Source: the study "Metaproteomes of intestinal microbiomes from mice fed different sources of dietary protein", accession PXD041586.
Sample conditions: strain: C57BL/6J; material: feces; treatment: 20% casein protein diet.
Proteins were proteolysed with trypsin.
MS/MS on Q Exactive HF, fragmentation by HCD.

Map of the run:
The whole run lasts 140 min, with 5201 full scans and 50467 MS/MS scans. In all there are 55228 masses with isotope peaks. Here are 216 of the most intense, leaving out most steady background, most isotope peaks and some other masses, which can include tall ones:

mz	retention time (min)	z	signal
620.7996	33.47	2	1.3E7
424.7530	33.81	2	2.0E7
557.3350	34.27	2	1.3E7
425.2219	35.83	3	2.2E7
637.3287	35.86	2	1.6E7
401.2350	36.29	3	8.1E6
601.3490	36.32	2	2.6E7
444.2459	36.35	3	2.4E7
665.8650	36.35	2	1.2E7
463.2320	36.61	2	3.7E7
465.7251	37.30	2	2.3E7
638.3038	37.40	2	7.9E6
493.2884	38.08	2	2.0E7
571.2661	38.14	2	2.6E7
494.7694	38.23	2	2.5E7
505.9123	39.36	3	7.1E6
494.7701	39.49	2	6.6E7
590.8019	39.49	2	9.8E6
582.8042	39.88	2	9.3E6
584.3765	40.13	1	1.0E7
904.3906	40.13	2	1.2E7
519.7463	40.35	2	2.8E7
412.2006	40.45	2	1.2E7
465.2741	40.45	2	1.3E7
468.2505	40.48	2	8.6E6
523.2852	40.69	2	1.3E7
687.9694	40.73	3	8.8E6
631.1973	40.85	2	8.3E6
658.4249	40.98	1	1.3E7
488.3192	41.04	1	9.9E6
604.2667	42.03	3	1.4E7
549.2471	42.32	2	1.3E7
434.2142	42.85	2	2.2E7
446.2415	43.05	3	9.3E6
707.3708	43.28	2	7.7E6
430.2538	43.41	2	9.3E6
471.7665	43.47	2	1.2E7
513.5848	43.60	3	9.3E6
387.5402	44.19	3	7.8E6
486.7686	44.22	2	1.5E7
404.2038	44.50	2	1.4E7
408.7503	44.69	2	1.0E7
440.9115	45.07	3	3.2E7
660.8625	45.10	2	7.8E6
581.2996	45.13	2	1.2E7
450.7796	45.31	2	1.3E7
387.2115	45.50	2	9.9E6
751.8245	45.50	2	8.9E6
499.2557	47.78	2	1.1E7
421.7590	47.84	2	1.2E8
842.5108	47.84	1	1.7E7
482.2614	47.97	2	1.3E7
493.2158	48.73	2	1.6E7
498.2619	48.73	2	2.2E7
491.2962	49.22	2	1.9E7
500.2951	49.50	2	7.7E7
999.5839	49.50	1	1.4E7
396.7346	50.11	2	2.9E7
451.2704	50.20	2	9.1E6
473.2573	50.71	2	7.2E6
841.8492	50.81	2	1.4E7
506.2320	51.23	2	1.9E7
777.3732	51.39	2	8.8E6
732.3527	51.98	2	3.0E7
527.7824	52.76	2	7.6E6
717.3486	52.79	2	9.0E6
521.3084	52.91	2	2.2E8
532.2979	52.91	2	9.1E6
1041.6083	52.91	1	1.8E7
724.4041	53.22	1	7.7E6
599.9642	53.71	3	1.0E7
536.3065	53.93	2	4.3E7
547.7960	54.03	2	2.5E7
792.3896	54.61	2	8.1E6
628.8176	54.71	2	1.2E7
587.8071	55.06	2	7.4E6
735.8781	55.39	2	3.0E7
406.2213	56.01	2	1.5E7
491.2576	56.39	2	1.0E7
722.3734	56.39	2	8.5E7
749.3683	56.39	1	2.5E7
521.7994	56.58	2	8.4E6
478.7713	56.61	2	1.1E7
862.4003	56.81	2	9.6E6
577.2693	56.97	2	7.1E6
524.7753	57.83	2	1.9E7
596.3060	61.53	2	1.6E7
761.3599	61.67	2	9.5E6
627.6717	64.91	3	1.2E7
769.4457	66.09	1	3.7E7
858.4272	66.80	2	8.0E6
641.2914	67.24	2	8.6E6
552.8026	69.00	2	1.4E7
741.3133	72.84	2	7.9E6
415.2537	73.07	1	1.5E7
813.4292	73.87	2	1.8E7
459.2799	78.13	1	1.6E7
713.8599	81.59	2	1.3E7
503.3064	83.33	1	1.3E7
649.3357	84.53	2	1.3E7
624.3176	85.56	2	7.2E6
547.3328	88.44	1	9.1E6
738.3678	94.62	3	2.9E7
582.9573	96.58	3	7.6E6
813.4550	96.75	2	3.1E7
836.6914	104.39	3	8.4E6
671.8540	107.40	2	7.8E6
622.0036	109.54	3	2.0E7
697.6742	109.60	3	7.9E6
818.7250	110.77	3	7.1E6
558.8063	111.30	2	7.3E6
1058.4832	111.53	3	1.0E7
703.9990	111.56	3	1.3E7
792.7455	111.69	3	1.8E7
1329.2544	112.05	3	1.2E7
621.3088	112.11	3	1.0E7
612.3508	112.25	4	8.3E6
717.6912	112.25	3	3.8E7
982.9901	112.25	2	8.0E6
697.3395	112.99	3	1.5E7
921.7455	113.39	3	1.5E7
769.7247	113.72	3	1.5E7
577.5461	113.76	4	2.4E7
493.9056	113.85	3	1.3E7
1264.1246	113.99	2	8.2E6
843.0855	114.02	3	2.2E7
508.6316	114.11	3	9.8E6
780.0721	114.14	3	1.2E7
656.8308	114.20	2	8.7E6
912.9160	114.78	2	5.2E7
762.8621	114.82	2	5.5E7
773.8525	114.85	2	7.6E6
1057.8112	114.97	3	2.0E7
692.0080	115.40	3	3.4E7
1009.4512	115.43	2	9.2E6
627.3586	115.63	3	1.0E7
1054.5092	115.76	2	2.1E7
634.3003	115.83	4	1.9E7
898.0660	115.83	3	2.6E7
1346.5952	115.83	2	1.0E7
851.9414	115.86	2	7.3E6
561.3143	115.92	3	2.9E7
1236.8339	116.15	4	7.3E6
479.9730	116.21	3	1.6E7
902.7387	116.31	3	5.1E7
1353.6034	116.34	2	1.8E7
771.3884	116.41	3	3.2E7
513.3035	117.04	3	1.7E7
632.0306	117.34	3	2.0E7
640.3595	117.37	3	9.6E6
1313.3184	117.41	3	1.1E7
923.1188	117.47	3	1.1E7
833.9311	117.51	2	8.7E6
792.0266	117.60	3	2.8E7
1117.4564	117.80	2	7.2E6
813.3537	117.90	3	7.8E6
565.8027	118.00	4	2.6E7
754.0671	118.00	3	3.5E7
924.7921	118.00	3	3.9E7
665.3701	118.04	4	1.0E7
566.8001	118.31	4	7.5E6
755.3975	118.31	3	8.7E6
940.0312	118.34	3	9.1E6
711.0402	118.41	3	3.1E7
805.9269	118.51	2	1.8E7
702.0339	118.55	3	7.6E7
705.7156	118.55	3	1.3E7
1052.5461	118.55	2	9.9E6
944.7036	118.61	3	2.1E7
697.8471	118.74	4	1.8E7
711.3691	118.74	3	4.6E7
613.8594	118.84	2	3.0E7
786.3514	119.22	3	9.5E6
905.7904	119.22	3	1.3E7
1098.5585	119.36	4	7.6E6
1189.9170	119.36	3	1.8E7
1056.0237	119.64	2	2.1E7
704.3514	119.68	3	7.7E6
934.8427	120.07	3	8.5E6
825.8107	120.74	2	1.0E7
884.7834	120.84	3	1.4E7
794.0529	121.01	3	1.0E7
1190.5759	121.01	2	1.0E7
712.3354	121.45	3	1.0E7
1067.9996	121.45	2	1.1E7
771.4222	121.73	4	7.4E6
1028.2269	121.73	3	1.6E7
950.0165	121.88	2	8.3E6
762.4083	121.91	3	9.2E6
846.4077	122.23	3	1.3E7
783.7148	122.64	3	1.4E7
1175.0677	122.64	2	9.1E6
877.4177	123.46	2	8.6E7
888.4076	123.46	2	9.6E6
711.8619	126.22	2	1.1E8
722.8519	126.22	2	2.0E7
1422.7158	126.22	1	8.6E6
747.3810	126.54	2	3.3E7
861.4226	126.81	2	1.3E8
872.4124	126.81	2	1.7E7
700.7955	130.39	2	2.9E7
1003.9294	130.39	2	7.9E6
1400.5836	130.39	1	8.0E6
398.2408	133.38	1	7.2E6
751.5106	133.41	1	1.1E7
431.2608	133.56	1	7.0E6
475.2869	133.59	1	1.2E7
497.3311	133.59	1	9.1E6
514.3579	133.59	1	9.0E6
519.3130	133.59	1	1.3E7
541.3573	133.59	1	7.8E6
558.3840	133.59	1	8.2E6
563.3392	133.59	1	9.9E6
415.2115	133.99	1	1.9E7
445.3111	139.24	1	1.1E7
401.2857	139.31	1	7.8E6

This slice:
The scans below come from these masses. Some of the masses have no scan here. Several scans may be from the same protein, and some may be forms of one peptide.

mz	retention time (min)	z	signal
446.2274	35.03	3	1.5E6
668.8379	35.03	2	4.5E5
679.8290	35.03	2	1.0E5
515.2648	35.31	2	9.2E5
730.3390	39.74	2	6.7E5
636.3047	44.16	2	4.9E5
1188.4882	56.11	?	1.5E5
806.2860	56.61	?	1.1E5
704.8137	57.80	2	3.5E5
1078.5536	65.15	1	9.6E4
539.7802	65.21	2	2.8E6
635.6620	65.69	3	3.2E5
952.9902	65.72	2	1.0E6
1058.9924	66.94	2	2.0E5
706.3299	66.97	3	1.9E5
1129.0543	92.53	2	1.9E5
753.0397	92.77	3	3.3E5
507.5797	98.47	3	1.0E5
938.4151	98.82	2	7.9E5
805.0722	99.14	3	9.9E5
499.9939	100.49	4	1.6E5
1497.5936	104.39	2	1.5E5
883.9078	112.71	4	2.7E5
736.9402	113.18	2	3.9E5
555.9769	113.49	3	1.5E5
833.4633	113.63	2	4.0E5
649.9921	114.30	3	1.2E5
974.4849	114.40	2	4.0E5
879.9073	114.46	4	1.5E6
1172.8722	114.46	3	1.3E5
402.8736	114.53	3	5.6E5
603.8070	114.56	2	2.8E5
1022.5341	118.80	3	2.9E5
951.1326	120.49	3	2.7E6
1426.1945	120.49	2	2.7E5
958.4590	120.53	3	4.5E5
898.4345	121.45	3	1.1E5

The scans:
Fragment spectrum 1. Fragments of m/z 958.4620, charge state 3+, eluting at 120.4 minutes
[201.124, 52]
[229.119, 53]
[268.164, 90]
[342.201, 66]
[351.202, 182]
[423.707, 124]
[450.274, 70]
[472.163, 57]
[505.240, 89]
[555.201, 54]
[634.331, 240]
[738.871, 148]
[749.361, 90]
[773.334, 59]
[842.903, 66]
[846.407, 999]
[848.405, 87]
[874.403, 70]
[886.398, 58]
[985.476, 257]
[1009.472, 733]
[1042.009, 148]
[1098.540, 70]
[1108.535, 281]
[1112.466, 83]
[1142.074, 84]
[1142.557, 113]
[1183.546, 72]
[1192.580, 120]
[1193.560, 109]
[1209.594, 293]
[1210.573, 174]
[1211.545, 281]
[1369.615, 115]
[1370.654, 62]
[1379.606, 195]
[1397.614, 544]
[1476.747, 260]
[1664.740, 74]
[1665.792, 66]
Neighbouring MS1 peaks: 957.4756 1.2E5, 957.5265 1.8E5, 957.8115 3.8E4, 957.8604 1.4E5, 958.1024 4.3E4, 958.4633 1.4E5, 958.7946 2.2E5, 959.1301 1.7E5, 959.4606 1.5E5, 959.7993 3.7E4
Suggested sequence: ESDGTTSLIGEVWPGLTVYPDFTNPR plus a sodium ion in place of a proton (+21.982 Da), site not determined
Confidence in the match: probable
Source protein: Sucrase-isomaltase, intestinal (Sis, F8VQM5, Mus musculus)
Peak annotations:
y7: 846.407
y8: 1009.472
b13: 1397.614
y10: 1209.594
y9: 1108.535
b12: 1211.545
y13: 1476.747
y17^2: 985.476
y5: 634.331
b13-18: 1379.606
y18^2: 1042.009
y13^2: 738.871
y7^2: 423.707
y21^2: 1192.580
a13: 1369.615
y6: 749.361
PGL internal: 268.164
y8^2: 505.240
y20^2: 1142.074
b11: 1112.466
a12: 1183.546
y19^2: 1098.540
b8-18: 773.334
b9-18: 886.398
b5-18: 472.163
SL internal: 201.124

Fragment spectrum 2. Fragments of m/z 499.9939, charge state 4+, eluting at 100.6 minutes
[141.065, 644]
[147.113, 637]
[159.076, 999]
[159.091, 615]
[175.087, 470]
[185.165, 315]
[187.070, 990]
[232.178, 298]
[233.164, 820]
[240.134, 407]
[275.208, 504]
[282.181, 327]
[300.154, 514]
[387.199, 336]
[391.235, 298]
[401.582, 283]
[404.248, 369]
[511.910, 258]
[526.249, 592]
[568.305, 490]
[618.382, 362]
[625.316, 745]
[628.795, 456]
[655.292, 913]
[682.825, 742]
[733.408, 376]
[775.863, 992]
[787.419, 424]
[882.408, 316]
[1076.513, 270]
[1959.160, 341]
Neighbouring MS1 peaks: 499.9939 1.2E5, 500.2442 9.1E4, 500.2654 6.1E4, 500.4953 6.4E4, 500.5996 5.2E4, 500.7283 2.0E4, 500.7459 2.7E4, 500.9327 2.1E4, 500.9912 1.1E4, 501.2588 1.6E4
Suggested sequence: GELFWDDGESKDTIEKK
Confidence in the match: confident
Source protein: Sucrase-isomaltase, intestinal (Sis, F8VQM5, Mus musculus)
Peak annotations:
a2: 159.076
y13^2: 775.863
b2: 187.070
y11^2: 625.316
y12^2: 682.825
y1: 147.113
imm. W: 159.091
b3: 300.154
y2: 275.208
y6: 733.408
y3: 404.248
y5: 618.382

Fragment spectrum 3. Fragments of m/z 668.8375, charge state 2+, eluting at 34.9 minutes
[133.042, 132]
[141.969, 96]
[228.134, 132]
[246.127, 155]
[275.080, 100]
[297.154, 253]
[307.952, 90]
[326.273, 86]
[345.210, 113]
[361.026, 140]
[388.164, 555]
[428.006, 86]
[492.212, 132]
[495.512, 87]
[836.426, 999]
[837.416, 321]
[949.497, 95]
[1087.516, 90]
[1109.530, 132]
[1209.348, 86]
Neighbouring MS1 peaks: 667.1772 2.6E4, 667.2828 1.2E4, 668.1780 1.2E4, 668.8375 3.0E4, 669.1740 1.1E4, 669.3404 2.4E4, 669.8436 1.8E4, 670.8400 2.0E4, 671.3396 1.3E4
Suggested sequence: INC[Carbamidomethyl]IPEQHPTK
Confidence in the match: probable
Source protein: Sucrase-isomaltase, intestinal (Sis, F8VQM5, Mus musculus)
Peak annotations:
y7: 836.426
b3: 388.164
y5-17^2: 297.154
b2: 228.134
y9: 1109.530
imm. C(cam): 133.042
y3: 345.210
NC[Carbamidomethyl] internal: 275.080
y8: 949.497

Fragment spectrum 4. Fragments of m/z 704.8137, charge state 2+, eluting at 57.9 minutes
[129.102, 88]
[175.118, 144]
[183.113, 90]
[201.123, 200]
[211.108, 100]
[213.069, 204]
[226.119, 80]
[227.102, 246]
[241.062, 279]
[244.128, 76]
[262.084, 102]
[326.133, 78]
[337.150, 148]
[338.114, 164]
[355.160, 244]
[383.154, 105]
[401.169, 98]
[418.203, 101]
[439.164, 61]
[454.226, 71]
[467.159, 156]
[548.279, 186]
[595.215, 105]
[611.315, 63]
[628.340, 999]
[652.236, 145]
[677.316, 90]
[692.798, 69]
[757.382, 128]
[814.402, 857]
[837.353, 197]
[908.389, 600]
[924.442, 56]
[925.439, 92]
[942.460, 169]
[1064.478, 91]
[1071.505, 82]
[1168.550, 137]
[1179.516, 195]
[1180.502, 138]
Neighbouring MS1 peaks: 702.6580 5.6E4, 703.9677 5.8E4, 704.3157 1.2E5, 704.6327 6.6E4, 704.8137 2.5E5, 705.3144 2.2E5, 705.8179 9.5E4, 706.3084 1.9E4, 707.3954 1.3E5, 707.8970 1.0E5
Suggested sequence: C[Pyro-carbamidomethyl]PPEQGEPLNER
Confidence in the match: likely
Source protein: Sucrase-isomaltase, intestinal (Sis, F8VQM5, Mus musculus), if the peptide is right
Peak annotations:
y5: 628.340
y7: 814.402
b2: 241.062
PE internal: 227.102
PEQ internal: 355.160
a2: 213.069
y8: 942.460
b3: 338.114
b4: 467.159
PEQ-18 internal: 337.150
b6: 652.236
y1: 175.118
y10: 1168.550
y6: 757.382
b5: 595.215
y3: 418.203
y8-17: 925.439
y9: 1071.505
EPLN internal: 454.226
y5-17: 611.315
a4: 439.164
y8-18: 924.442

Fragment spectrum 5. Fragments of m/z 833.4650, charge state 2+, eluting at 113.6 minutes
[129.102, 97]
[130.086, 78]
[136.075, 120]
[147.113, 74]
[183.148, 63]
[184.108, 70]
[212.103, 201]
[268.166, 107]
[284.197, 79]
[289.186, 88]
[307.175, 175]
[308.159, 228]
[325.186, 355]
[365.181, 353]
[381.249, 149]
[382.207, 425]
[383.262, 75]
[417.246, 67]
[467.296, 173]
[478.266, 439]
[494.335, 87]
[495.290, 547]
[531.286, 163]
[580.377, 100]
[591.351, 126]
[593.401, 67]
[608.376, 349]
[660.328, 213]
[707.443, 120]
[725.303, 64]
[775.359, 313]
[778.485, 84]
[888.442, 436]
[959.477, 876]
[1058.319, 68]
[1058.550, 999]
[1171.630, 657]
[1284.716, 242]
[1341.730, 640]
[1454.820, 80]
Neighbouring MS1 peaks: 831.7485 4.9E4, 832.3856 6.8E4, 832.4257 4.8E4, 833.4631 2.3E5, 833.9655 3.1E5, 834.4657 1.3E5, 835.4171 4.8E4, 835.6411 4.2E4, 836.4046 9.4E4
Suggested sequence: NPLGLIVALDENQAAK
Confidence in the match: confident
Source protein: Sucrase-isomaltase, intestinal (Sis, F8VQM5, Mus musculus)
Peak annotations:
y10: 1058.550
y9: 959.477
y11: 1171.630
y13: 1341.730
b5: 495.290
b5-17: 478.266
y8: 888.442
b4: 382.207
b3: 325.186
b4-17: 365.181
b6: 608.376
y7: 775.359
y12: 1284.716
b3-17: 308.159
y6: 660.328
b2: 212.103
b3-18: 307.175
a5: 467.296
y5: 531.286
PLGL internal: 381.249
b6-17: 591.351
b7: 707.443
PLG internal: 268.166
a6: 580.377
y1-18: 129.102
y3: 289.186
PLGLI internal: 494.335
b8: 778.485
y14: 1454.820
LGL internal: 284.197
y1-17: 130.086
GLIV internal: 383.262
y1: 147.113
a2: 184.108
y4: 417.246
PLGLIV internal: 593.401

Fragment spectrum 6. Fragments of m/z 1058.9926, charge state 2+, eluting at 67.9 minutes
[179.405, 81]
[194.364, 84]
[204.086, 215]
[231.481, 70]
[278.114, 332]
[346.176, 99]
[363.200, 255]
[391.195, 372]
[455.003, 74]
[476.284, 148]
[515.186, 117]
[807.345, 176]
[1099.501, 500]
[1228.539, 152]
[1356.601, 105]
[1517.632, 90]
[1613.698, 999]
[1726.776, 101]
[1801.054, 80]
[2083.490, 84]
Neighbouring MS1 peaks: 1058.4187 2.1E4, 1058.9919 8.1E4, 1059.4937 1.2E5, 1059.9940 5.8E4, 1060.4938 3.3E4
Suggested sequence: GGYILPC[Carbamidomethyl]QEPAQNTYYSR
Confidence in the match: probable
Source protein: Sucrase-isomaltase, intestinal (Sis, F8VQM5, Mus musculus)
Peak annotations:
y13: 1613.698
y9: 1099.501
b4: 391.195
b3: 278.114
a4: 363.200
y13^2: 807.345
y10: 1228.539
PC[Carbamidomethyl]QE internal: 515.186
y11: 1356.601
y14: 1726.776

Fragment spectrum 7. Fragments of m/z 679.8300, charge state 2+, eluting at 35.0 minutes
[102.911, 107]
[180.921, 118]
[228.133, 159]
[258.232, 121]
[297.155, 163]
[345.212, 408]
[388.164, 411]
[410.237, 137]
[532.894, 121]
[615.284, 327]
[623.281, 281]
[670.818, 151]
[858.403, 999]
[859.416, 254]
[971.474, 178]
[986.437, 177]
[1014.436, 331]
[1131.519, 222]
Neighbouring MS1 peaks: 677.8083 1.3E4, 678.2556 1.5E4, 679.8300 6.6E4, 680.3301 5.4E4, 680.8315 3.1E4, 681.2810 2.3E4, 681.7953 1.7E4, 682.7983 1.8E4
Relative to scan 3, the neutral mass is about 21.99 Da heavier. The peaks in common include scan 3's b2, b3 and y3. Shifted by that mass: that scan's y7 to 858.403, y8 to 971.474, y9 to 1131.519.
Suggested sequence: INC[Carbamidomethyl]IPEQHPTK + a sodium ion in place of a proton (+21.982 Da) (site open)
Confidence in the match: probable
Source protein: Sucrase-isomaltase, intestinal (Sis, F8VQM5, Mus musculus)
Peak annotations:
y7: 858.403
b3: 388.164
y3: 345.212
b8: 1014.436
y10^2: 623.281
y9: 1131.519
y8: 971.474
a8: 986.437
y5-17^2: 297.155
b2: 228.133
p-18^2: 670.818

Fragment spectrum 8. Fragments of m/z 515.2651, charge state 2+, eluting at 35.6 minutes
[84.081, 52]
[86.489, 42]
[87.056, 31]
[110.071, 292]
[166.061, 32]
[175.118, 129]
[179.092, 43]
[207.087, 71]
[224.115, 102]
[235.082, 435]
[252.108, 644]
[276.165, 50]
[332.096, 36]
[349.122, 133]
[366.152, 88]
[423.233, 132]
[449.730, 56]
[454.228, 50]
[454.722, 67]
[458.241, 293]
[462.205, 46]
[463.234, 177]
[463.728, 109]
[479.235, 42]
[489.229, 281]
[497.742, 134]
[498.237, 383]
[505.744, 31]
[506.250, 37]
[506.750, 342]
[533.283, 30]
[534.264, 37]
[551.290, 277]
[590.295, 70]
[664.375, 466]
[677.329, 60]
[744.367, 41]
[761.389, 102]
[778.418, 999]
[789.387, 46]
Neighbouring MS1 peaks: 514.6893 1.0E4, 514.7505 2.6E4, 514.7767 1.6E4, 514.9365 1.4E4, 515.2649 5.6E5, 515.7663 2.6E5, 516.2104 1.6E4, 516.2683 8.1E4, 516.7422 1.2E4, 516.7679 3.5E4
Suggested sequence: NHNIQFTR
Confidence in the match: confident
Source protein: Sucrase-isomaltase, intestinal (Sis, F8VQM5, Mus musculus)
Peak annotations:
y6: 778.418
b2: 252.108
y5: 664.375
b2-17: 235.082
p-17^2: 506.750
y7^2: 458.241
imm. H: 110.071
y4: 551.290
b3-17: 349.122
y3: 423.233
y1: 175.118
y6-17: 761.389
a2: 224.115
b3: 366.152
y7-17^2: 449.730
y2: 276.165
b4-17: 462.205
b4: 479.235
y4-17: 534.264
a1: 87.056
y4-18: 533.283

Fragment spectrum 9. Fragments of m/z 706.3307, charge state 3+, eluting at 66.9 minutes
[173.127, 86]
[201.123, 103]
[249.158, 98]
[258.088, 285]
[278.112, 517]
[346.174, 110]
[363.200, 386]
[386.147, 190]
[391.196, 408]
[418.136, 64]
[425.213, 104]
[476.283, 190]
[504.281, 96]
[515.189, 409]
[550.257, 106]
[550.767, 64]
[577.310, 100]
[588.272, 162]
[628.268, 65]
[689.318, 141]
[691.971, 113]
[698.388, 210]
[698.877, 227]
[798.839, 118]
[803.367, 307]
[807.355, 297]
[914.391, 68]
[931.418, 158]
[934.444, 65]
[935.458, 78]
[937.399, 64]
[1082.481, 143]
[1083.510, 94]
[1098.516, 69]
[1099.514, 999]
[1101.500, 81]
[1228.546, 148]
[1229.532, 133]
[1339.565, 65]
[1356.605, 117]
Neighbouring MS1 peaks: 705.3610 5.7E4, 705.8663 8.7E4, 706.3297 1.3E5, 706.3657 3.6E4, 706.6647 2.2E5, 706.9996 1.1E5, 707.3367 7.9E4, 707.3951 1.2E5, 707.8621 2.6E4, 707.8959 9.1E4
The same neutral mass as scan 6, at another charge. The peaks in common include that scan's b3, b4, y9, y10, y11 and y13^2.
Suggested sequence: GGYILPC[Carbamidomethyl]QEPAQNTYYSR
Confidence in the match: confident
Source protein: Sucrase-isomaltase, intestinal (Sis, F8VQM5, Mus musculus)
Peak annotations:
y9: 1099.514
b3: 278.112
PC[Carbamidomethyl]QE internal: 515.189
b4: 391.196
a4: 363.200
y6: 803.367
y13^2: 807.355
PC[Carbamidomethyl] internal: 258.088
a5: 476.283
PC[Carbamidomethyl]Q internal: 386.147
y4: 588.272
y7: 931.418
y10: 1228.546
y9-17: 1082.481
y5: 689.318
y13-17^2: 798.839
y11: 1356.605
y9^2: 550.257
y3: 425.213
b5: 504.281
y7-17: 914.391
y11-17: 1339.565
C[Carbamidomethyl]QE internal: 418.136

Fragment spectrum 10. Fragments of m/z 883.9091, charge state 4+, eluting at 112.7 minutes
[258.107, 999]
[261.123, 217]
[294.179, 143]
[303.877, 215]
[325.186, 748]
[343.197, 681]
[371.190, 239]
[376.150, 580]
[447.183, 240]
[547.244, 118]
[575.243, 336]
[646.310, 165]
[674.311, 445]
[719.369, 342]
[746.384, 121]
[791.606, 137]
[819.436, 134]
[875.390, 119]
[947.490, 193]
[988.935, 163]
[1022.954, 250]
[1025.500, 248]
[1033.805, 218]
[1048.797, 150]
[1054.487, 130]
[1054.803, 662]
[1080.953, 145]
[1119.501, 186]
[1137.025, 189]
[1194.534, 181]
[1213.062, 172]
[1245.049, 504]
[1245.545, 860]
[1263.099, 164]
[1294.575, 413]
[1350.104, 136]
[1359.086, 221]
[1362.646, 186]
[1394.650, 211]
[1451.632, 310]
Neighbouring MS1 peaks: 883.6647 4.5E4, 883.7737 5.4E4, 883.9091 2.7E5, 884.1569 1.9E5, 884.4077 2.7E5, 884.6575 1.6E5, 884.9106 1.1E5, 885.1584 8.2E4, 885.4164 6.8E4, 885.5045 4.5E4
Suggested sequence: EAGIPYDAQVTDIDYM[Oxidation]EDKKDFTYDEVAFK
Confidence in the match: probable
Source protein: Sucrase-isomaltase, intestinal (Sis, F8VQM5, Mus musculus)
Peak annotations:
b3: 258.107
y20^2 iso1: 1245.545
a4: 343.197
y26^3: 1054.803
PYD internal: 376.150
y20^2: 1245.049
PYDAQV internal: 674.311
y21^2: 1294.575
PYDAQ internal: 575.243
y24^2: 1451.632
y16^2: 1022.954
PYDA internal: 447.183
b4: 371.190
y18^2: 1137.025
y11: 1362.646
y19^2: 1194.534
y2: 294.179
y22-17^2: 1350.104

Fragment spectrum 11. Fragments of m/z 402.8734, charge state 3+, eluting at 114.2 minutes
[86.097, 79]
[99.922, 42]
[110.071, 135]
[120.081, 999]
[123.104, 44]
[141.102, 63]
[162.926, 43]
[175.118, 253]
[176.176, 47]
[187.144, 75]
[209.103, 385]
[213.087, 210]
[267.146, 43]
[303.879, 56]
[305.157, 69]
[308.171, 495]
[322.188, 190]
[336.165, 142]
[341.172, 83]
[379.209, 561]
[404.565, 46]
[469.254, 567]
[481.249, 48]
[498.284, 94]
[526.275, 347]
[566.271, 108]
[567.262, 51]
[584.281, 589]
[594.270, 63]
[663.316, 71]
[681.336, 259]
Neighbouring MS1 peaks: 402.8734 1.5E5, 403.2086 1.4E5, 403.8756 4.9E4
Suggested sequence: AHVAFPDFFR
Confidence in the match: confident
Source protein: Sucrase-isomaltase, intestinal (Sis, F8VQM5, Mus musculus)
Peak annotations:
imm. F: 120.081
y4: 584.281
y3: 469.254
b4: 379.209
b3: 308.171
b2: 209.103
b5: 526.275
y5: 681.336
y1: 175.118
PD internal: 213.087
y2: 322.188
imm. H: 110.071
y4-18: 566.271
a5: 498.284
y5^2: 341.172
y2-17: 305.157

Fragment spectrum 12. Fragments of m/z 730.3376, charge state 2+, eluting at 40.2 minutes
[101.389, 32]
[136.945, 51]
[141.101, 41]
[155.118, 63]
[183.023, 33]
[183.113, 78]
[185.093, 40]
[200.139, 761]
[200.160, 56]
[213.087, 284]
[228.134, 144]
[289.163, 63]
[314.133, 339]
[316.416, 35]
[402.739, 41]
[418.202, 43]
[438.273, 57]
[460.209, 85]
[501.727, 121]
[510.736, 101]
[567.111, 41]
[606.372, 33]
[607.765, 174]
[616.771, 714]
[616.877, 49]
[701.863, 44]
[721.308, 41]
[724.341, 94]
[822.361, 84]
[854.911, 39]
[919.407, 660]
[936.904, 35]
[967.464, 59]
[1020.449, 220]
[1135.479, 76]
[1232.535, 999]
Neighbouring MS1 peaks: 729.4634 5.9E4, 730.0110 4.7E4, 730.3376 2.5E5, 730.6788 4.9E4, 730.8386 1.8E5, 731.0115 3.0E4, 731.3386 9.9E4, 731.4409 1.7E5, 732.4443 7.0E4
Suggested sequence: NIPDTPTSSEENR
Confidence in the match: confident
Source protein: Sucrase-isomaltase, intestinal (Sis, F8VQM5, Mus musculus)
Peak annotations:
y11: 1232.535
a2: 200.139
y11^2: 616.771
y8: 919.407
PDT internal: 314.133
PD internal: 213.087
y9: 1020.449
y11-18^2: 607.765
b2: 228.134
y9-18^2: 501.727
y9^2: 510.736
y8^2: 460.209
y7: 822.361
y10: 1135.479
y2: 289.163
y3: 418.202
y6: 721.308
PD-28 internal: 185.093

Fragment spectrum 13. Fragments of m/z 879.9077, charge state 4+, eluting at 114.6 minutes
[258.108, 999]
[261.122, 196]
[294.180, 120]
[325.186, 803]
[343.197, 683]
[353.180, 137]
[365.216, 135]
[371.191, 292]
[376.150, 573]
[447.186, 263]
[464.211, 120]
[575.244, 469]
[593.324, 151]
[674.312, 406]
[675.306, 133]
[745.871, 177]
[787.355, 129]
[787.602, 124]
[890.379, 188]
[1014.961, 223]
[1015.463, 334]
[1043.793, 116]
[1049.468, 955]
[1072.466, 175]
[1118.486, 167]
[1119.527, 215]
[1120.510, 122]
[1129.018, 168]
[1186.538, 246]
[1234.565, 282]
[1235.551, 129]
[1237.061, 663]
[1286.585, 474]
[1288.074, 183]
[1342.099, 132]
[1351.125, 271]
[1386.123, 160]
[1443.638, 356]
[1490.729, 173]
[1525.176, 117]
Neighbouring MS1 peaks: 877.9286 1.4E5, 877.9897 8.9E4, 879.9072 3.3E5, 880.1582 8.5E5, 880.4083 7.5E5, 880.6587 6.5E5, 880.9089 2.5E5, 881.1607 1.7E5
Compared with scan 10, the neutral mass is about 16.01 Da lighter. The peaks in common include scan 10's b3, b4 and y2. Shifted by that mass, divided by the ion's charge: scan 10's y16^2 to 1014.961, y18^2 to 1129.018, y19^2 to 1186.538, y20^2 to 1237.061, y21^2 to 1286.585.
Suggested sequence: EAGIPYDAQVTDIDYMEDKKDFTYDEVAFK
Confidence in the match: confident
Source protein: Sucrase-isomaltase, intestinal (Sis, F8VQM5, Mus musculus)
Peak annotations:
b3: 258.108
y26^3: 1049.468
a4: 343.197
y20^2: 1237.061
PYD internal: 376.150
y21^2: 1286.585
PYDAQ internal: 575.244
PYDAQV internal: 674.312
y24^2: 1443.638
y16^2 iso1: 1015.463
b4: 371.191
y10: 1234.565
PYDA internal: 447.186
y19^2: 1186.538
y16^2: 1014.961
y9: 1119.527
PY internal: 261.122
y12^2: 745.871
y17^2: 1072.466
y12: 1490.729
y18^2: 1129.018
y23^2: 1386.123
y5: 593.324
b4-18: 353.180
y3: 365.216
y22-17^2: 1342.099
y18-17^2: 1120.510
y2: 294.180
y25^2: 1525.176

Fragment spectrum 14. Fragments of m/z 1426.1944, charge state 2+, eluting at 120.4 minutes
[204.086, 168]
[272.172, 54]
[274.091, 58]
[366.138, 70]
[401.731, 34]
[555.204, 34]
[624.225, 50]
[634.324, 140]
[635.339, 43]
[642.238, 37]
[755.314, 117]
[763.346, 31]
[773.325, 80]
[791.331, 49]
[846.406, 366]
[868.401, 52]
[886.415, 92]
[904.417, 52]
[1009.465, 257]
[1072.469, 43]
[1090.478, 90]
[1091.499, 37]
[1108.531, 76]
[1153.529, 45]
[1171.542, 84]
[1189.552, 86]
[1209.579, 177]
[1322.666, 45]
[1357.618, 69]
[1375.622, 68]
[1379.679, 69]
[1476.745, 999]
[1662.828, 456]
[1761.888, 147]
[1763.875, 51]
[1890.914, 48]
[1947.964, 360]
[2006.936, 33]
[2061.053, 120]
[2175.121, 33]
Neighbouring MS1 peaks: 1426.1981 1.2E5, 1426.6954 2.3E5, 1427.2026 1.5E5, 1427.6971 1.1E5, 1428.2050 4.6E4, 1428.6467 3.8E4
Against scan 1, the neutral mass is about 21.99 Da lighter. Recurring here: scan 1's y5, y7, y8, y9, y10 and y13. Moved by the same mass: that scan's b11 to 1090.478, b12 to 1189.552, b13 to 1375.622.
Suggested sequence: ESDGTTSLIGEVWPGLTVYPDFTNPR
Confidence in the match: confident
Source protein: Sucrase-isomaltase, intestinal (Sis, F8VQM5, Mus musculus)
Peak annotations:
y13: 1476.745
y14: 1662.828
y7: 846.406
y17: 1947.964
y8: 1009.465
y10: 1209.579
y15: 1761.888
y5: 634.324
y18: 2061.053
b9-18: 886.415
b11: 1090.478
b12: 1189.552
b12-18: 1171.542
b8-18: 773.325
y9: 1108.531
y12: 1379.679
b13-18: 1357.618
b13: 1375.622
y2: 272.172
b9: 904.417
b8: 791.331
y16: 1890.914
y11: 1322.666
b11-18: 1072.469
y9-17: 1091.499
a8: 763.346

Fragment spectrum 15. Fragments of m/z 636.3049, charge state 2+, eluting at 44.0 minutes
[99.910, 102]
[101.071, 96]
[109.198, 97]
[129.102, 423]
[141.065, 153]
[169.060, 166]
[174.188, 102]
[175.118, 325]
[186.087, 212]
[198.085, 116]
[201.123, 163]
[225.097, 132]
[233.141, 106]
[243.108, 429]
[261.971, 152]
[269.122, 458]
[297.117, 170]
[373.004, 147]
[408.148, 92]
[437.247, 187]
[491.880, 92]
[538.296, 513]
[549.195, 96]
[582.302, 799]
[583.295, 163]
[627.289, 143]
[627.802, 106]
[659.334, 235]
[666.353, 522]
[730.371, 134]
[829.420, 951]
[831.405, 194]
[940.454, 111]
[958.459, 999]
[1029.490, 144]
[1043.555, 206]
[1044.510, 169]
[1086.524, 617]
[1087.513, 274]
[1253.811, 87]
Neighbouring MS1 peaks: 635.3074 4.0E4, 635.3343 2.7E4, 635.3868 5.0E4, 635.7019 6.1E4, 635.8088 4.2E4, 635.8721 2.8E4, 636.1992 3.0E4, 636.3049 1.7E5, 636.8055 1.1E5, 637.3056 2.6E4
Suggested sequence: ANGAEYQTYVR
Confidence in the match: confident
Source protein: Sucrase-isomaltase, intestinal (Sis, F8VQM5, Mus musculus)
Peak annotations:
y7: 958.459
y6: 829.420
y9: 1086.524
y5: 666.353
y4: 538.296
b3: 243.108
y1: 175.118
b2: 186.087
y3: 437.247
b4-17: 297.117
b2-17: 169.060
y8: 1029.490
b3-18: 225.097
y7-18: 940.454
imm. Q: 101.071

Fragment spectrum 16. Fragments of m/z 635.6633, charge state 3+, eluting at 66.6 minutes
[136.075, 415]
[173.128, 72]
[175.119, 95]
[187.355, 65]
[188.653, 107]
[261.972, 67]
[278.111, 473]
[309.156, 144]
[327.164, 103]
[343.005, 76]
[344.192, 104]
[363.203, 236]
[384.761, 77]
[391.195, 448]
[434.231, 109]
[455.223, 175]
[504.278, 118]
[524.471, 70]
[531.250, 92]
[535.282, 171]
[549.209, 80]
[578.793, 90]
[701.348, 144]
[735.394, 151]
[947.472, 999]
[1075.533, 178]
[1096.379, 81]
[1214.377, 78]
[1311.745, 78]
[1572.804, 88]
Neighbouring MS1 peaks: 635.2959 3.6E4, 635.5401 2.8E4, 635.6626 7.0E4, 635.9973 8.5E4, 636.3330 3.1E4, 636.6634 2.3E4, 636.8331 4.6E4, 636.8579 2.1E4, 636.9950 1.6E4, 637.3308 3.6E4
Suggested sequence: GGYIIPTQQPDVTTTASR
Confidence in the match: confident
Source protein: Sucrase-isomaltase, intestinal (Sis, F8VQM5, Mus musculus)
Peak annotations:
y9: 947.472
b3: 278.111
b4: 391.195
imm. Y: 136.075
a4: 363.203
y10: 1075.533
PTQQ internal: 455.223
y5: 535.282
y7: 735.394
PTQ-18 internal: 309.156
y13^2: 701.348
b5: 504.278
y4: 434.231
PTQ internal: 327.164
y1: 175.119

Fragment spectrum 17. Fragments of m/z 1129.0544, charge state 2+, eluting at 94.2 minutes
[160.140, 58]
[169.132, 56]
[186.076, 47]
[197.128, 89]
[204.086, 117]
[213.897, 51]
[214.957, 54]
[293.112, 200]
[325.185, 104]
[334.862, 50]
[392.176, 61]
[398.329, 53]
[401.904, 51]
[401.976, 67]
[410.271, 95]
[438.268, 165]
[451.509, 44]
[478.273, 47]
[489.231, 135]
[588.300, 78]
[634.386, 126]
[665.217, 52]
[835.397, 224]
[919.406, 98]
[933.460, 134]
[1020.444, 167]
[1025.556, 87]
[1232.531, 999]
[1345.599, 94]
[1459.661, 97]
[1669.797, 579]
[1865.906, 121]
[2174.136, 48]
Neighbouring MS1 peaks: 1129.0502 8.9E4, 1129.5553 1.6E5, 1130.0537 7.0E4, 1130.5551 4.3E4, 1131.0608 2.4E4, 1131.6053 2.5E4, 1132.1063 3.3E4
Against scan 12, the neutral mass is about 797.43 Da heavier. Recurring here: that scan's y8, y9 and y11. Shifted by that mass: scan 12's b2 to 1025.556 (b9 here).
Suggested sequence: YEVPVPLNIPDTPTSSEENR
Confidence in the match: probable
Source protein: Sucrase-isomaltase, intestinal (Sis, F8VQM5, Mus musculus)
Peak annotations:
y11: 1232.531
y15: 1669.797
y15^2: 835.397
b2: 293.112
y9: 1020.444
PLNI internal: 438.268
b4: 489.231
y17^2: 933.460
PVPLNI internal: 634.386
y17: 1865.906
PLN internal: 325.185
y8: 919.406
y13: 1459.661
y12: 1345.599
VP internal: 197.128
b9: 1025.556
b5: 588.300
b3: 392.176
VP-28 internal: 169.132

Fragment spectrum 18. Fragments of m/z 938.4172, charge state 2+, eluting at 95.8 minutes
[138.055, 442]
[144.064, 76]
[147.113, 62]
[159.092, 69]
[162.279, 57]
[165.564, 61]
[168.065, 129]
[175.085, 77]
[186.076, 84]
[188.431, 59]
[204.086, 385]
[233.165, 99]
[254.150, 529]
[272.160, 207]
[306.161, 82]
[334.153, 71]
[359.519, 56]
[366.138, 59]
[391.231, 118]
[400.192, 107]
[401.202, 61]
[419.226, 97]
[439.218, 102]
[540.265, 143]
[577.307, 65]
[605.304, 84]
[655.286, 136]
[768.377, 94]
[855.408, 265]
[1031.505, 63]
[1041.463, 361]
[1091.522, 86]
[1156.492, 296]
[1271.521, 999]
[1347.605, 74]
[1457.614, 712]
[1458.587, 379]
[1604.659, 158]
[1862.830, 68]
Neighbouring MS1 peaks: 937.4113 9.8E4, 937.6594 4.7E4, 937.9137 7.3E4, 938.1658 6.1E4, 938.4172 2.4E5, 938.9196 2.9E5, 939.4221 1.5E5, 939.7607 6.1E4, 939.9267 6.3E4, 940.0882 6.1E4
Suggested sequence: GTLFWDDGESIDTYEK
Confidence in the match: confident
Source protein: Sucrase-isomaltase, intestinal (Sis, F8VQM5, Mus musculus)
Peak annotations:
y11: 1271.521
y12: 1457.614
b3-18: 254.150
y9: 1041.463
y10: 1156.492
y7: 855.408
b3: 272.160
y13: 1604.659
y4: 540.265
y5: 655.286
a4: 391.231
y3: 439.218
b4: 419.226
y6: 768.377
b5: 605.304
FW-28 internal: 306.161
FW internal: 334.153
imm. W: 159.092
a5: 577.307
y1: 147.113

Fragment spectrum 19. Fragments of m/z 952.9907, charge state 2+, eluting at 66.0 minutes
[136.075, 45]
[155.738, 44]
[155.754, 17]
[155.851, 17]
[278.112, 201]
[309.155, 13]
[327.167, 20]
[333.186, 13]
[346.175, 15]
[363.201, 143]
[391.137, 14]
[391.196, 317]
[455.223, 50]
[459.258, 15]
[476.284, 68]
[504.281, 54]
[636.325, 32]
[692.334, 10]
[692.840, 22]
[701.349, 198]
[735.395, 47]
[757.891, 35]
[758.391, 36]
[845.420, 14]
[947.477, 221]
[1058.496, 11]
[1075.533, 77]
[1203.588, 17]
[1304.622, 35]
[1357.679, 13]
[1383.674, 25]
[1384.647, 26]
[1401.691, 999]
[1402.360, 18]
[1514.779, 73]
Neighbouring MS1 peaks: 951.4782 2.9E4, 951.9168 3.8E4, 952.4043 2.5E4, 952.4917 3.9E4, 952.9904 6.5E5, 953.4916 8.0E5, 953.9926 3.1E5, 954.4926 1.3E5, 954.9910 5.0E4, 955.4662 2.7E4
Same neutral mass as scan 16, in a different charge state. The peaks in common include scan 16's b3, b4, b5, y7, y9, y10 and y13^2.
Suggested sequence: GGYIIPTQQPDVTTTASR
Confidence in the match: confident
Source protein: Sucrase-isomaltase, intestinal (Sis, F8VQM5, Mus musculus)
Peak annotations:
y13: 1401.691
b4: 391.196
y9: 947.477
b3: 278.112
y13^2: 701.349
a4: 363.201
y10: 1075.533
y14: 1514.779
a5: 476.284
b5: 504.281
PTQQ internal: 455.223
y7: 735.395
imm. Y: 136.075
y14^2 iso1: 758.391
y14^2: 757.891
y6: 636.325
y13-18: 1383.674
y13-17^2: 692.840
PTQ internal: 327.167
y11: 1203.588
y3: 333.186
PTQ-18 internal: 309.155

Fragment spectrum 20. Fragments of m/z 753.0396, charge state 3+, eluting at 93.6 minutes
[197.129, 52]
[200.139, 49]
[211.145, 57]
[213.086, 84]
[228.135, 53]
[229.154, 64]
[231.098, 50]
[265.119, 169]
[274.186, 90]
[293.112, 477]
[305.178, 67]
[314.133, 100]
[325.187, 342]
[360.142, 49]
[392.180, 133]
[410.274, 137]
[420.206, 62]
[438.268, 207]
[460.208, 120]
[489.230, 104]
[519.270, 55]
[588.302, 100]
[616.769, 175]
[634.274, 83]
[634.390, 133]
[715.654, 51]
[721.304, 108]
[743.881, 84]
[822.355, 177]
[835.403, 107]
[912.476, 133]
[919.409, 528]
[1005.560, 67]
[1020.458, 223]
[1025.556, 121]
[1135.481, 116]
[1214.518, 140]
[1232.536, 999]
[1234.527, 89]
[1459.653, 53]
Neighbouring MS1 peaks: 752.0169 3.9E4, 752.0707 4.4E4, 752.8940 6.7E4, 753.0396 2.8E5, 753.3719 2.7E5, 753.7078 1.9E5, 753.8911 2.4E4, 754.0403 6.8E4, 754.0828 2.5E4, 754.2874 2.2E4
The same neutral mass as scan 17, at another charge. The peaks in common include that scan's b4, b5, b9, y8, y9, y11, y13 and y15^2.
Suggested sequence: YEVPVPLNIPDTPTSSEENR
Confidence in the match: confident
Source protein: Sucrase-isomaltase, intestinal (Sis, F8VQM5, Mus musculus)
Peak annotations:
y11: 1232.536
y8: 919.409
b2: 293.112
PLN internal: 325.187
y9: 1020.458
PLNI internal: 438.268
y7: 822.355
y11^2: 616.769
a2: 265.119
y11-18: 1214.518
b8: 912.476
b3: 392.180
PVPLNI internal: 634.390
b9: 1025.556
y8^2: 460.208
y10: 1135.481
y6: 721.304
y15^2: 835.403
b4: 489.230
PDT internal: 314.133
b5: 588.302
PD internal: 213.086
y5: 634.274
PL internal: 211.145
LN internal: 228.135
y13: 1459.653
VP internal: 197.129
LN-28 internal: 200.139

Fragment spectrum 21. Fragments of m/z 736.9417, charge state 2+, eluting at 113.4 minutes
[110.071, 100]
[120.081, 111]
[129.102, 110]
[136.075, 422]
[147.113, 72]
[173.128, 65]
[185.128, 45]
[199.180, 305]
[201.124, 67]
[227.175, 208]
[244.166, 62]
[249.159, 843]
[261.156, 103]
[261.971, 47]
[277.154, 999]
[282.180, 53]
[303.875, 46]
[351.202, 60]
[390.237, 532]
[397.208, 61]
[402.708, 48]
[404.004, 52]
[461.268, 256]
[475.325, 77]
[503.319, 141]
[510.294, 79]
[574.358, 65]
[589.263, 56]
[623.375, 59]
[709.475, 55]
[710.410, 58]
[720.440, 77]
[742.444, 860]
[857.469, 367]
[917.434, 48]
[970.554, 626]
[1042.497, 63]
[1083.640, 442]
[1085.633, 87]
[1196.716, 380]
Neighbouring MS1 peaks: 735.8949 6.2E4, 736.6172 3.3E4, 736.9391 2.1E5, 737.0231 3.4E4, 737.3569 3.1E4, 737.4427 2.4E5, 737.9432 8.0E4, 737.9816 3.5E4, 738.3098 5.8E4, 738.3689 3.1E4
Suggested sequence: YIIILDPAISINK
Confidence in the match: confident
Source protein: Sucrase-isomaltase, intestinal (Sis, F8VQM5, Mus musculus)
Peak annotations:
b2: 277.154
y7: 742.444
a2: 249.159
y9: 970.554
b3: 390.237
y10: 1083.640
imm. Y: 136.075
y11: 1196.716
y8: 857.469
II-28 internal: 199.180
y4: 461.268
II internal: 227.175
b4: 503.319
y1-18: 129.102
y2: 261.156
a4: 475.325
y1: 147.113
IS internal: 201.124
IS-28 internal: 173.128
y5: 574.358
LDPA internal: 397.208
PAI internal: 282.180
AI internal: 185.128

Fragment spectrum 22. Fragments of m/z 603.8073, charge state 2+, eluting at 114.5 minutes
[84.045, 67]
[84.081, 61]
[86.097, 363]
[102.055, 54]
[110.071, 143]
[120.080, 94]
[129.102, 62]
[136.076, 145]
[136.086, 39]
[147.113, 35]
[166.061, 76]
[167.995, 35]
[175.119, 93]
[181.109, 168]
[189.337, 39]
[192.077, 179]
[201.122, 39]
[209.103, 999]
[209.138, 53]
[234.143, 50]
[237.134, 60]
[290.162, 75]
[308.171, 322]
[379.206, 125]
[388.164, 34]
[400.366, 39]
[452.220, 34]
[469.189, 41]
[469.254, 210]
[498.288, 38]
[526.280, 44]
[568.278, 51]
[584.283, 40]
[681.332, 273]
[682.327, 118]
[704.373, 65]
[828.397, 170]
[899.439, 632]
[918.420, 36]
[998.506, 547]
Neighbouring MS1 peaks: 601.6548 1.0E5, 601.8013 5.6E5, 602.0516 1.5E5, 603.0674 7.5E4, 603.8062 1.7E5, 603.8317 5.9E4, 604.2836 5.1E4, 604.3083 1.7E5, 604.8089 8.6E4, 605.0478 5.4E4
Same neutral mass as scan 11, at another charge and at about the same time. The peaks in common include that scan's b2, b3, b4, b5, y1, y3, y4 and y5.
Suggested sequence: AHVAFPDFFR
Confidence in the match: confident
Source protein: Sucrase-isomaltase, intestinal (Sis, F8VQM5, Mus musculus)
Peak annotations:
b2: 209.103
y7: 899.439
y8: 998.506
b3: 308.171
y5: 681.332
y3: 469.254
y6: 828.397
a2: 181.109
imm. H: 110.071
b4: 379.206
imm. F: 120.080
y1: 175.119
b3-18: 290.162
HV internal: 237.134
HV-28 internal: 209.138
y9^2: 568.278
b5: 526.280
y4: 584.283

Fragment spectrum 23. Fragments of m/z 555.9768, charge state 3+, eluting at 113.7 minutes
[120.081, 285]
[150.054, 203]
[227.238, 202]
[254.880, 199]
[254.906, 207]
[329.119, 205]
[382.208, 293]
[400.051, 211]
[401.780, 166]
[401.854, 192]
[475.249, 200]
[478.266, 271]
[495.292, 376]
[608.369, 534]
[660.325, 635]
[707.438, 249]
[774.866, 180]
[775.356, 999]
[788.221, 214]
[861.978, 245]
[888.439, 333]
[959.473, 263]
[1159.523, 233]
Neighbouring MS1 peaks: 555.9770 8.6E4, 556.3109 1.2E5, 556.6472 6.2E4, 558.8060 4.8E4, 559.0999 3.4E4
Same neutral mass as scan 5, in a different charge state and at about the same time. Shared peaks include scan 5's b4, b5, b6, b7, y6, y7, y8 and y9.
Suggested sequence: NPLGLIVALDENQAAK
Confidence in the match: probable
Source protein: Sucrase-isomaltase, intestinal (Sis, F8VQM5, Mus musculus)
Peak annotations:
y7: 775.356
y6: 660.325
b6: 608.369
b5: 495.292
y8: 888.439
b4: 382.208
b5-17: 478.266
y9: 959.473
b7: 707.438

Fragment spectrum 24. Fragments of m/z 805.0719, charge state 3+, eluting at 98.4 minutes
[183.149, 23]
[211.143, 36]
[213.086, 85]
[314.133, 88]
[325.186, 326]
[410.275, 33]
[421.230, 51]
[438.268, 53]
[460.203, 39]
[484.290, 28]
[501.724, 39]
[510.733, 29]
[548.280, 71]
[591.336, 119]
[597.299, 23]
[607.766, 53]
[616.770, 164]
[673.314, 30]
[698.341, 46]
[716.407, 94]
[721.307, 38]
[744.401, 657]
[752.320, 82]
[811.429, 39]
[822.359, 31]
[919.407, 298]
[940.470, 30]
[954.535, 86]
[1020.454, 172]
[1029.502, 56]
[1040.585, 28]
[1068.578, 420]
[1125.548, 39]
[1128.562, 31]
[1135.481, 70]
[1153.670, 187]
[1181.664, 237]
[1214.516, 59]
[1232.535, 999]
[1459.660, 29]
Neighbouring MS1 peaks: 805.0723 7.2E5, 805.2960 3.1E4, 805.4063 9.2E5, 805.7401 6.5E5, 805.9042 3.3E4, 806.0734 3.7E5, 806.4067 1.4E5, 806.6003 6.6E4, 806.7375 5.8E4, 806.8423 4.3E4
Relative to scan 20, the neutral mass is about 156.10 Da heavier. The peaks in common include that scan's y7, y8, y8^2, y9, y10, y11, y11^2 and y13. Shifted by that mass: scan 20's b3 to 548.280 (b4 here), b5 to 744.401 (b6 here), b8 to 1068.578 (b9 here), b9 to 1181.664 (b10 here).
Suggested sequence: RYEVPVPLNIPDTPTSSEENR
Confidence in the match: confident
Source protein: Sucrase-isomaltase, intestinal (Sis, F8VQM5, Mus musculus)
Peak annotations:
y11: 1232.535
b6: 744.401
b9: 1068.578
PLN internal: 325.186
y8: 919.407
b10: 1181.664
a10: 1153.670
y9: 1020.454
y11^2: 616.770
b10^2: 591.336
a6: 716.407
PDT internal: 314.133
b8: 954.535
PD internal: 213.086
b4: 548.280
y10: 1135.481
y11-18: 1214.516
y11-18^2: 607.766
PLNI internal: 438.268
b7^2: 421.230
y9-18^2: 501.724
y8^2: 460.203
y6: 721.307
PL internal: 211.143
y7: 822.359
y12^2: 673.314
y9^2: 510.733
y13: 1459.660
a9: 1040.585
PL-28 internal: 183.149

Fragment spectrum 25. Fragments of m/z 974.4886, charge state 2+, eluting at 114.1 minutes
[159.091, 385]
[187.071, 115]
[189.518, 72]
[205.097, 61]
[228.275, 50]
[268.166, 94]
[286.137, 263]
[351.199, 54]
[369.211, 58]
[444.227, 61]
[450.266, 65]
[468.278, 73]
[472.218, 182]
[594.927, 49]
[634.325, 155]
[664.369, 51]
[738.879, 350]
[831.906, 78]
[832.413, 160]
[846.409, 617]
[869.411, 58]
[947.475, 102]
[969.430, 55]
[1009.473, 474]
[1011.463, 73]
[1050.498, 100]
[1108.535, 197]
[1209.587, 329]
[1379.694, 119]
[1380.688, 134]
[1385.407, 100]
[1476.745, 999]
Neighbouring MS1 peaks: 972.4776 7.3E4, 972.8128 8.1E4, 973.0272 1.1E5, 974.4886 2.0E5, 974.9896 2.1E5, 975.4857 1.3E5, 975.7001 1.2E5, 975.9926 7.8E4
Compared with scan 14, this peptide measures about 903.41 Da lighter. Shared peaks include scan 14's y5, y7, y8, y9, y10, y12 and y13. Moved by the same mass: scan 14's b11 to 187.071 (b2 here), b12 to 286.137 (b3 here), b13 to 472.218 (b4 here).
Suggested sequence: GEVWPGLTVYPDFTNPR
Confidence in the match: confident
Source protein: Sucrase-isomaltase, intestinal (Sis, F8VQM5, Mus musculus)
Peak annotations:
y13: 1476.745
y7: 846.409
y8: 1009.473
imm. W: 159.091
y13^2: 738.879
y10: 1209.587
b3: 286.137
y9: 1108.535
b4: 472.218
y5: 634.325
y12 iso1: 1380.688
y12: 1379.694
b2: 187.071
PGL internal: 268.166
y14^2: 831.906
PGLTV internal: 468.278
PGLT internal: 369.211

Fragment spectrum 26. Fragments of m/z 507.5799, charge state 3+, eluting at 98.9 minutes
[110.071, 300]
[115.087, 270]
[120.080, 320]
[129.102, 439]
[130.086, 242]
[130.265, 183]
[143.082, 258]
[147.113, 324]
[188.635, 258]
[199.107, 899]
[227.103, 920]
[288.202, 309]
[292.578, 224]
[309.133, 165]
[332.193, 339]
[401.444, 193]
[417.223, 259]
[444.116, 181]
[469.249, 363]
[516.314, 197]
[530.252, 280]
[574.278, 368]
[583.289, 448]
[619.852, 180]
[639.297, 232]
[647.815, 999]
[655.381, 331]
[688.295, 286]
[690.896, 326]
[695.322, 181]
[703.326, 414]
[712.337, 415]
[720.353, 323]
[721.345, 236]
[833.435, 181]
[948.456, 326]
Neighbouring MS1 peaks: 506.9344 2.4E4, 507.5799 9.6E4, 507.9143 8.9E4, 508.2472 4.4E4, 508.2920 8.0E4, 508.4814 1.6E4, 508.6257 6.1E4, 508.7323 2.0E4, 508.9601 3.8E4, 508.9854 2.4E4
Suggested sequence: PEFAQDLHNHGQK
Confidence in the match: confident
Source protein: Sucrase-isomaltase, intestinal (Sis, F8VQM5, Mus musculus)
Peak annotations:
y11^2: 647.815
b2: 227.103
a2: 199.107
y5: 583.289
y1-18: 129.102
y12^2: 712.337
y6-17: 703.326
y10^2: 574.278
y4: 469.249
y3: 332.193
y8: 948.456
y1: 147.113
y6: 720.353
imm. F: 120.080
imm. H: 110.071
b6: 688.295
y9-17^2: 530.252
y7^2: 417.223
y1-17: 130.086
y11-17^2: 639.297
y7: 833.435

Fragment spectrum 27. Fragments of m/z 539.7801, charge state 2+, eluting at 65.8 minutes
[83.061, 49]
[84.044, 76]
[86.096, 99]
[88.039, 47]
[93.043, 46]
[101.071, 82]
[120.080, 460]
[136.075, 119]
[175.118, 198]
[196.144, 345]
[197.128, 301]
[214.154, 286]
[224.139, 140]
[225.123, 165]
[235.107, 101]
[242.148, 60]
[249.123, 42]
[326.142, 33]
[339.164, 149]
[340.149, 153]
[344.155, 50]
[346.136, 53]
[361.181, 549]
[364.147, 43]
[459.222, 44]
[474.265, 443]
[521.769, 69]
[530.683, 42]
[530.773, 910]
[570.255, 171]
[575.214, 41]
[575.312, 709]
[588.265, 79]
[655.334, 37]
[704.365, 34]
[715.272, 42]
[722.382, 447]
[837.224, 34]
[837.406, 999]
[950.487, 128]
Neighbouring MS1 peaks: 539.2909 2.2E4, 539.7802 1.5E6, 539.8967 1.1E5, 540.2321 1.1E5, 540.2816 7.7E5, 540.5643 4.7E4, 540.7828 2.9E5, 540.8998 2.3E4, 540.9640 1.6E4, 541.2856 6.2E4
Suggested sequence: QLDFTIGER
Confidence in the match: confident
Source protein: Sucrase-isomaltase, intestinal (Sis, F8VQM5, Mus musculus)
Peak annotations:
y7: 837.406
p-18^2: 530.773
y5: 575.312
y3: 361.181
imm. F: 120.080
y6: 722.382
y4: 474.265
a2: 214.154
y1: 175.118
b2-17: 225.123
b3-17: 340.149
b3-18: 339.164
b2-18: 224.139
y8: 950.487
imm. L/I: 86.096
a1: 101.071
b5-17: 588.265
imm. E-18: 84.044
b2: 242.148
DFT-18 internal: 346.136
y3-17: 344.155
imm. D: 88.039
DFT internal: 364.147
FT internal: 249.123
y6-18: 704.365

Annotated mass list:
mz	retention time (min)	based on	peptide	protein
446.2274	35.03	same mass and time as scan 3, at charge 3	INC[Carbamidomethyl]IPEQHPTK	Sis
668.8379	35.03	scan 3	INC[Carbamidomethyl]IPEQHPTK	Sis
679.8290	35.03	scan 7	INC[Carbamidomethyl]IPEQHPTK with a sodium ion in place of a proton (+21.982 Da); the site is not settled	Sis
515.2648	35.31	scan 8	NHNIQFTR	Sis
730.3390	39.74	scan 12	NIPDTPTSSEENR	Sis
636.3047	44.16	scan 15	ANGAEYQTYVR	Sis
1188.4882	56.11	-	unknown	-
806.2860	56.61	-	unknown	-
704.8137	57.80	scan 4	C[Pyro-carbamidomethyl]PPEQGEPLNER (uncertain)	Sis, if the peptide is right
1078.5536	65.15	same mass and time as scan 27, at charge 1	QLDFTIGER	Sis
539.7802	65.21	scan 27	QLDFTIGER	Sis
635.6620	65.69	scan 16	GGYIIPTQQPDVTTTASR	Sis
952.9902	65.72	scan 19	GGYIIPTQQPDVTTTASR	Sis
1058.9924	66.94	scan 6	GGYILPC[Carbamidomethyl]QEPAQNTYYSR	Sis
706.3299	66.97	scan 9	GGYILPC[Carbamidomethyl]QEPAQNTYYSR	Sis
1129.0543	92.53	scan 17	YEVPVPLNIPDTPTSSEENR	Sis
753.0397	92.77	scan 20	YEVPVPLNIPDTPTSSEENR	Sis
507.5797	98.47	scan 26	PEFAQDLHNHGQK	Sis
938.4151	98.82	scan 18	GTLFWDDGESIDTYEK	Sis
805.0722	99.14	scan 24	RYEVPVPLNIPDTPTSSEENR	Sis
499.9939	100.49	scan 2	GELFWDDGESKDTIEKK	Sis
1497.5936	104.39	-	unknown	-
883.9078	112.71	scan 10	EAGIPYDAQVTDIDYM[Oxidation]EDKKDFTYDEVAFK	Sis
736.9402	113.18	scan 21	YIIILDPAISINK	Sis
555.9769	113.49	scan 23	NPLGLIVALDENQAAK	Sis
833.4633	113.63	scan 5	NPLGLIVALDENQAAK	Sis
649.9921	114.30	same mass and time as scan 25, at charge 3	GEVWPGLTVYPDFTNPR	Sis
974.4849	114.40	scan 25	GEVWPGLTVYPDFTNPR	Sis
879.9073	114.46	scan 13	EAGIPYDAQVTDIDYMEDKKDFTYDEVAFK	Sis
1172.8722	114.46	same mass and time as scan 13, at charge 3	EAGIPYDAQVTDIDYMEDKKDFTYDEVAFK	Sis
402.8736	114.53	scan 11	AHVAFPDFFR	Sis
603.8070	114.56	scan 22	AHVAFPDFFR	Sis
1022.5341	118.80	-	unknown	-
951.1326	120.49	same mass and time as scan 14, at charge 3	ESDGTTSLIGEVWPGLTVYPDFTNPR	Sis
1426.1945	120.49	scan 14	ESDGTTSLIGEVWPGLTVYPDFTNPR	Sis
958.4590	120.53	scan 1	ESDGTTSLIGEVWPGLTVYPDFTNPR, carrying a sodium ion in place of a proton (+21.982 Da) at an undetermined site	Sis
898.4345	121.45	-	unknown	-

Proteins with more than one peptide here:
- Scans 1, 2, 3, 5, 6, 7, 8, 9, 10, 11, 12, 13, 14, 15, 16, 17, 18, 19, 20, 21, 22, 23, 24, 25, 26 and 27: 18 peptides of Sucrase-isomaltase, intestinal (Sis, F8VQM5, Mus musculus). These scans cover residues 65-75, 367-396, 399-424, 426-436, 446-471, 783-800, 802-834, 1032-1052, 1257-1265, 1349-1358, 1548-1555, 1678-1695 and 1713-1728 of its 1818 residues. Scan 4 may belong here too.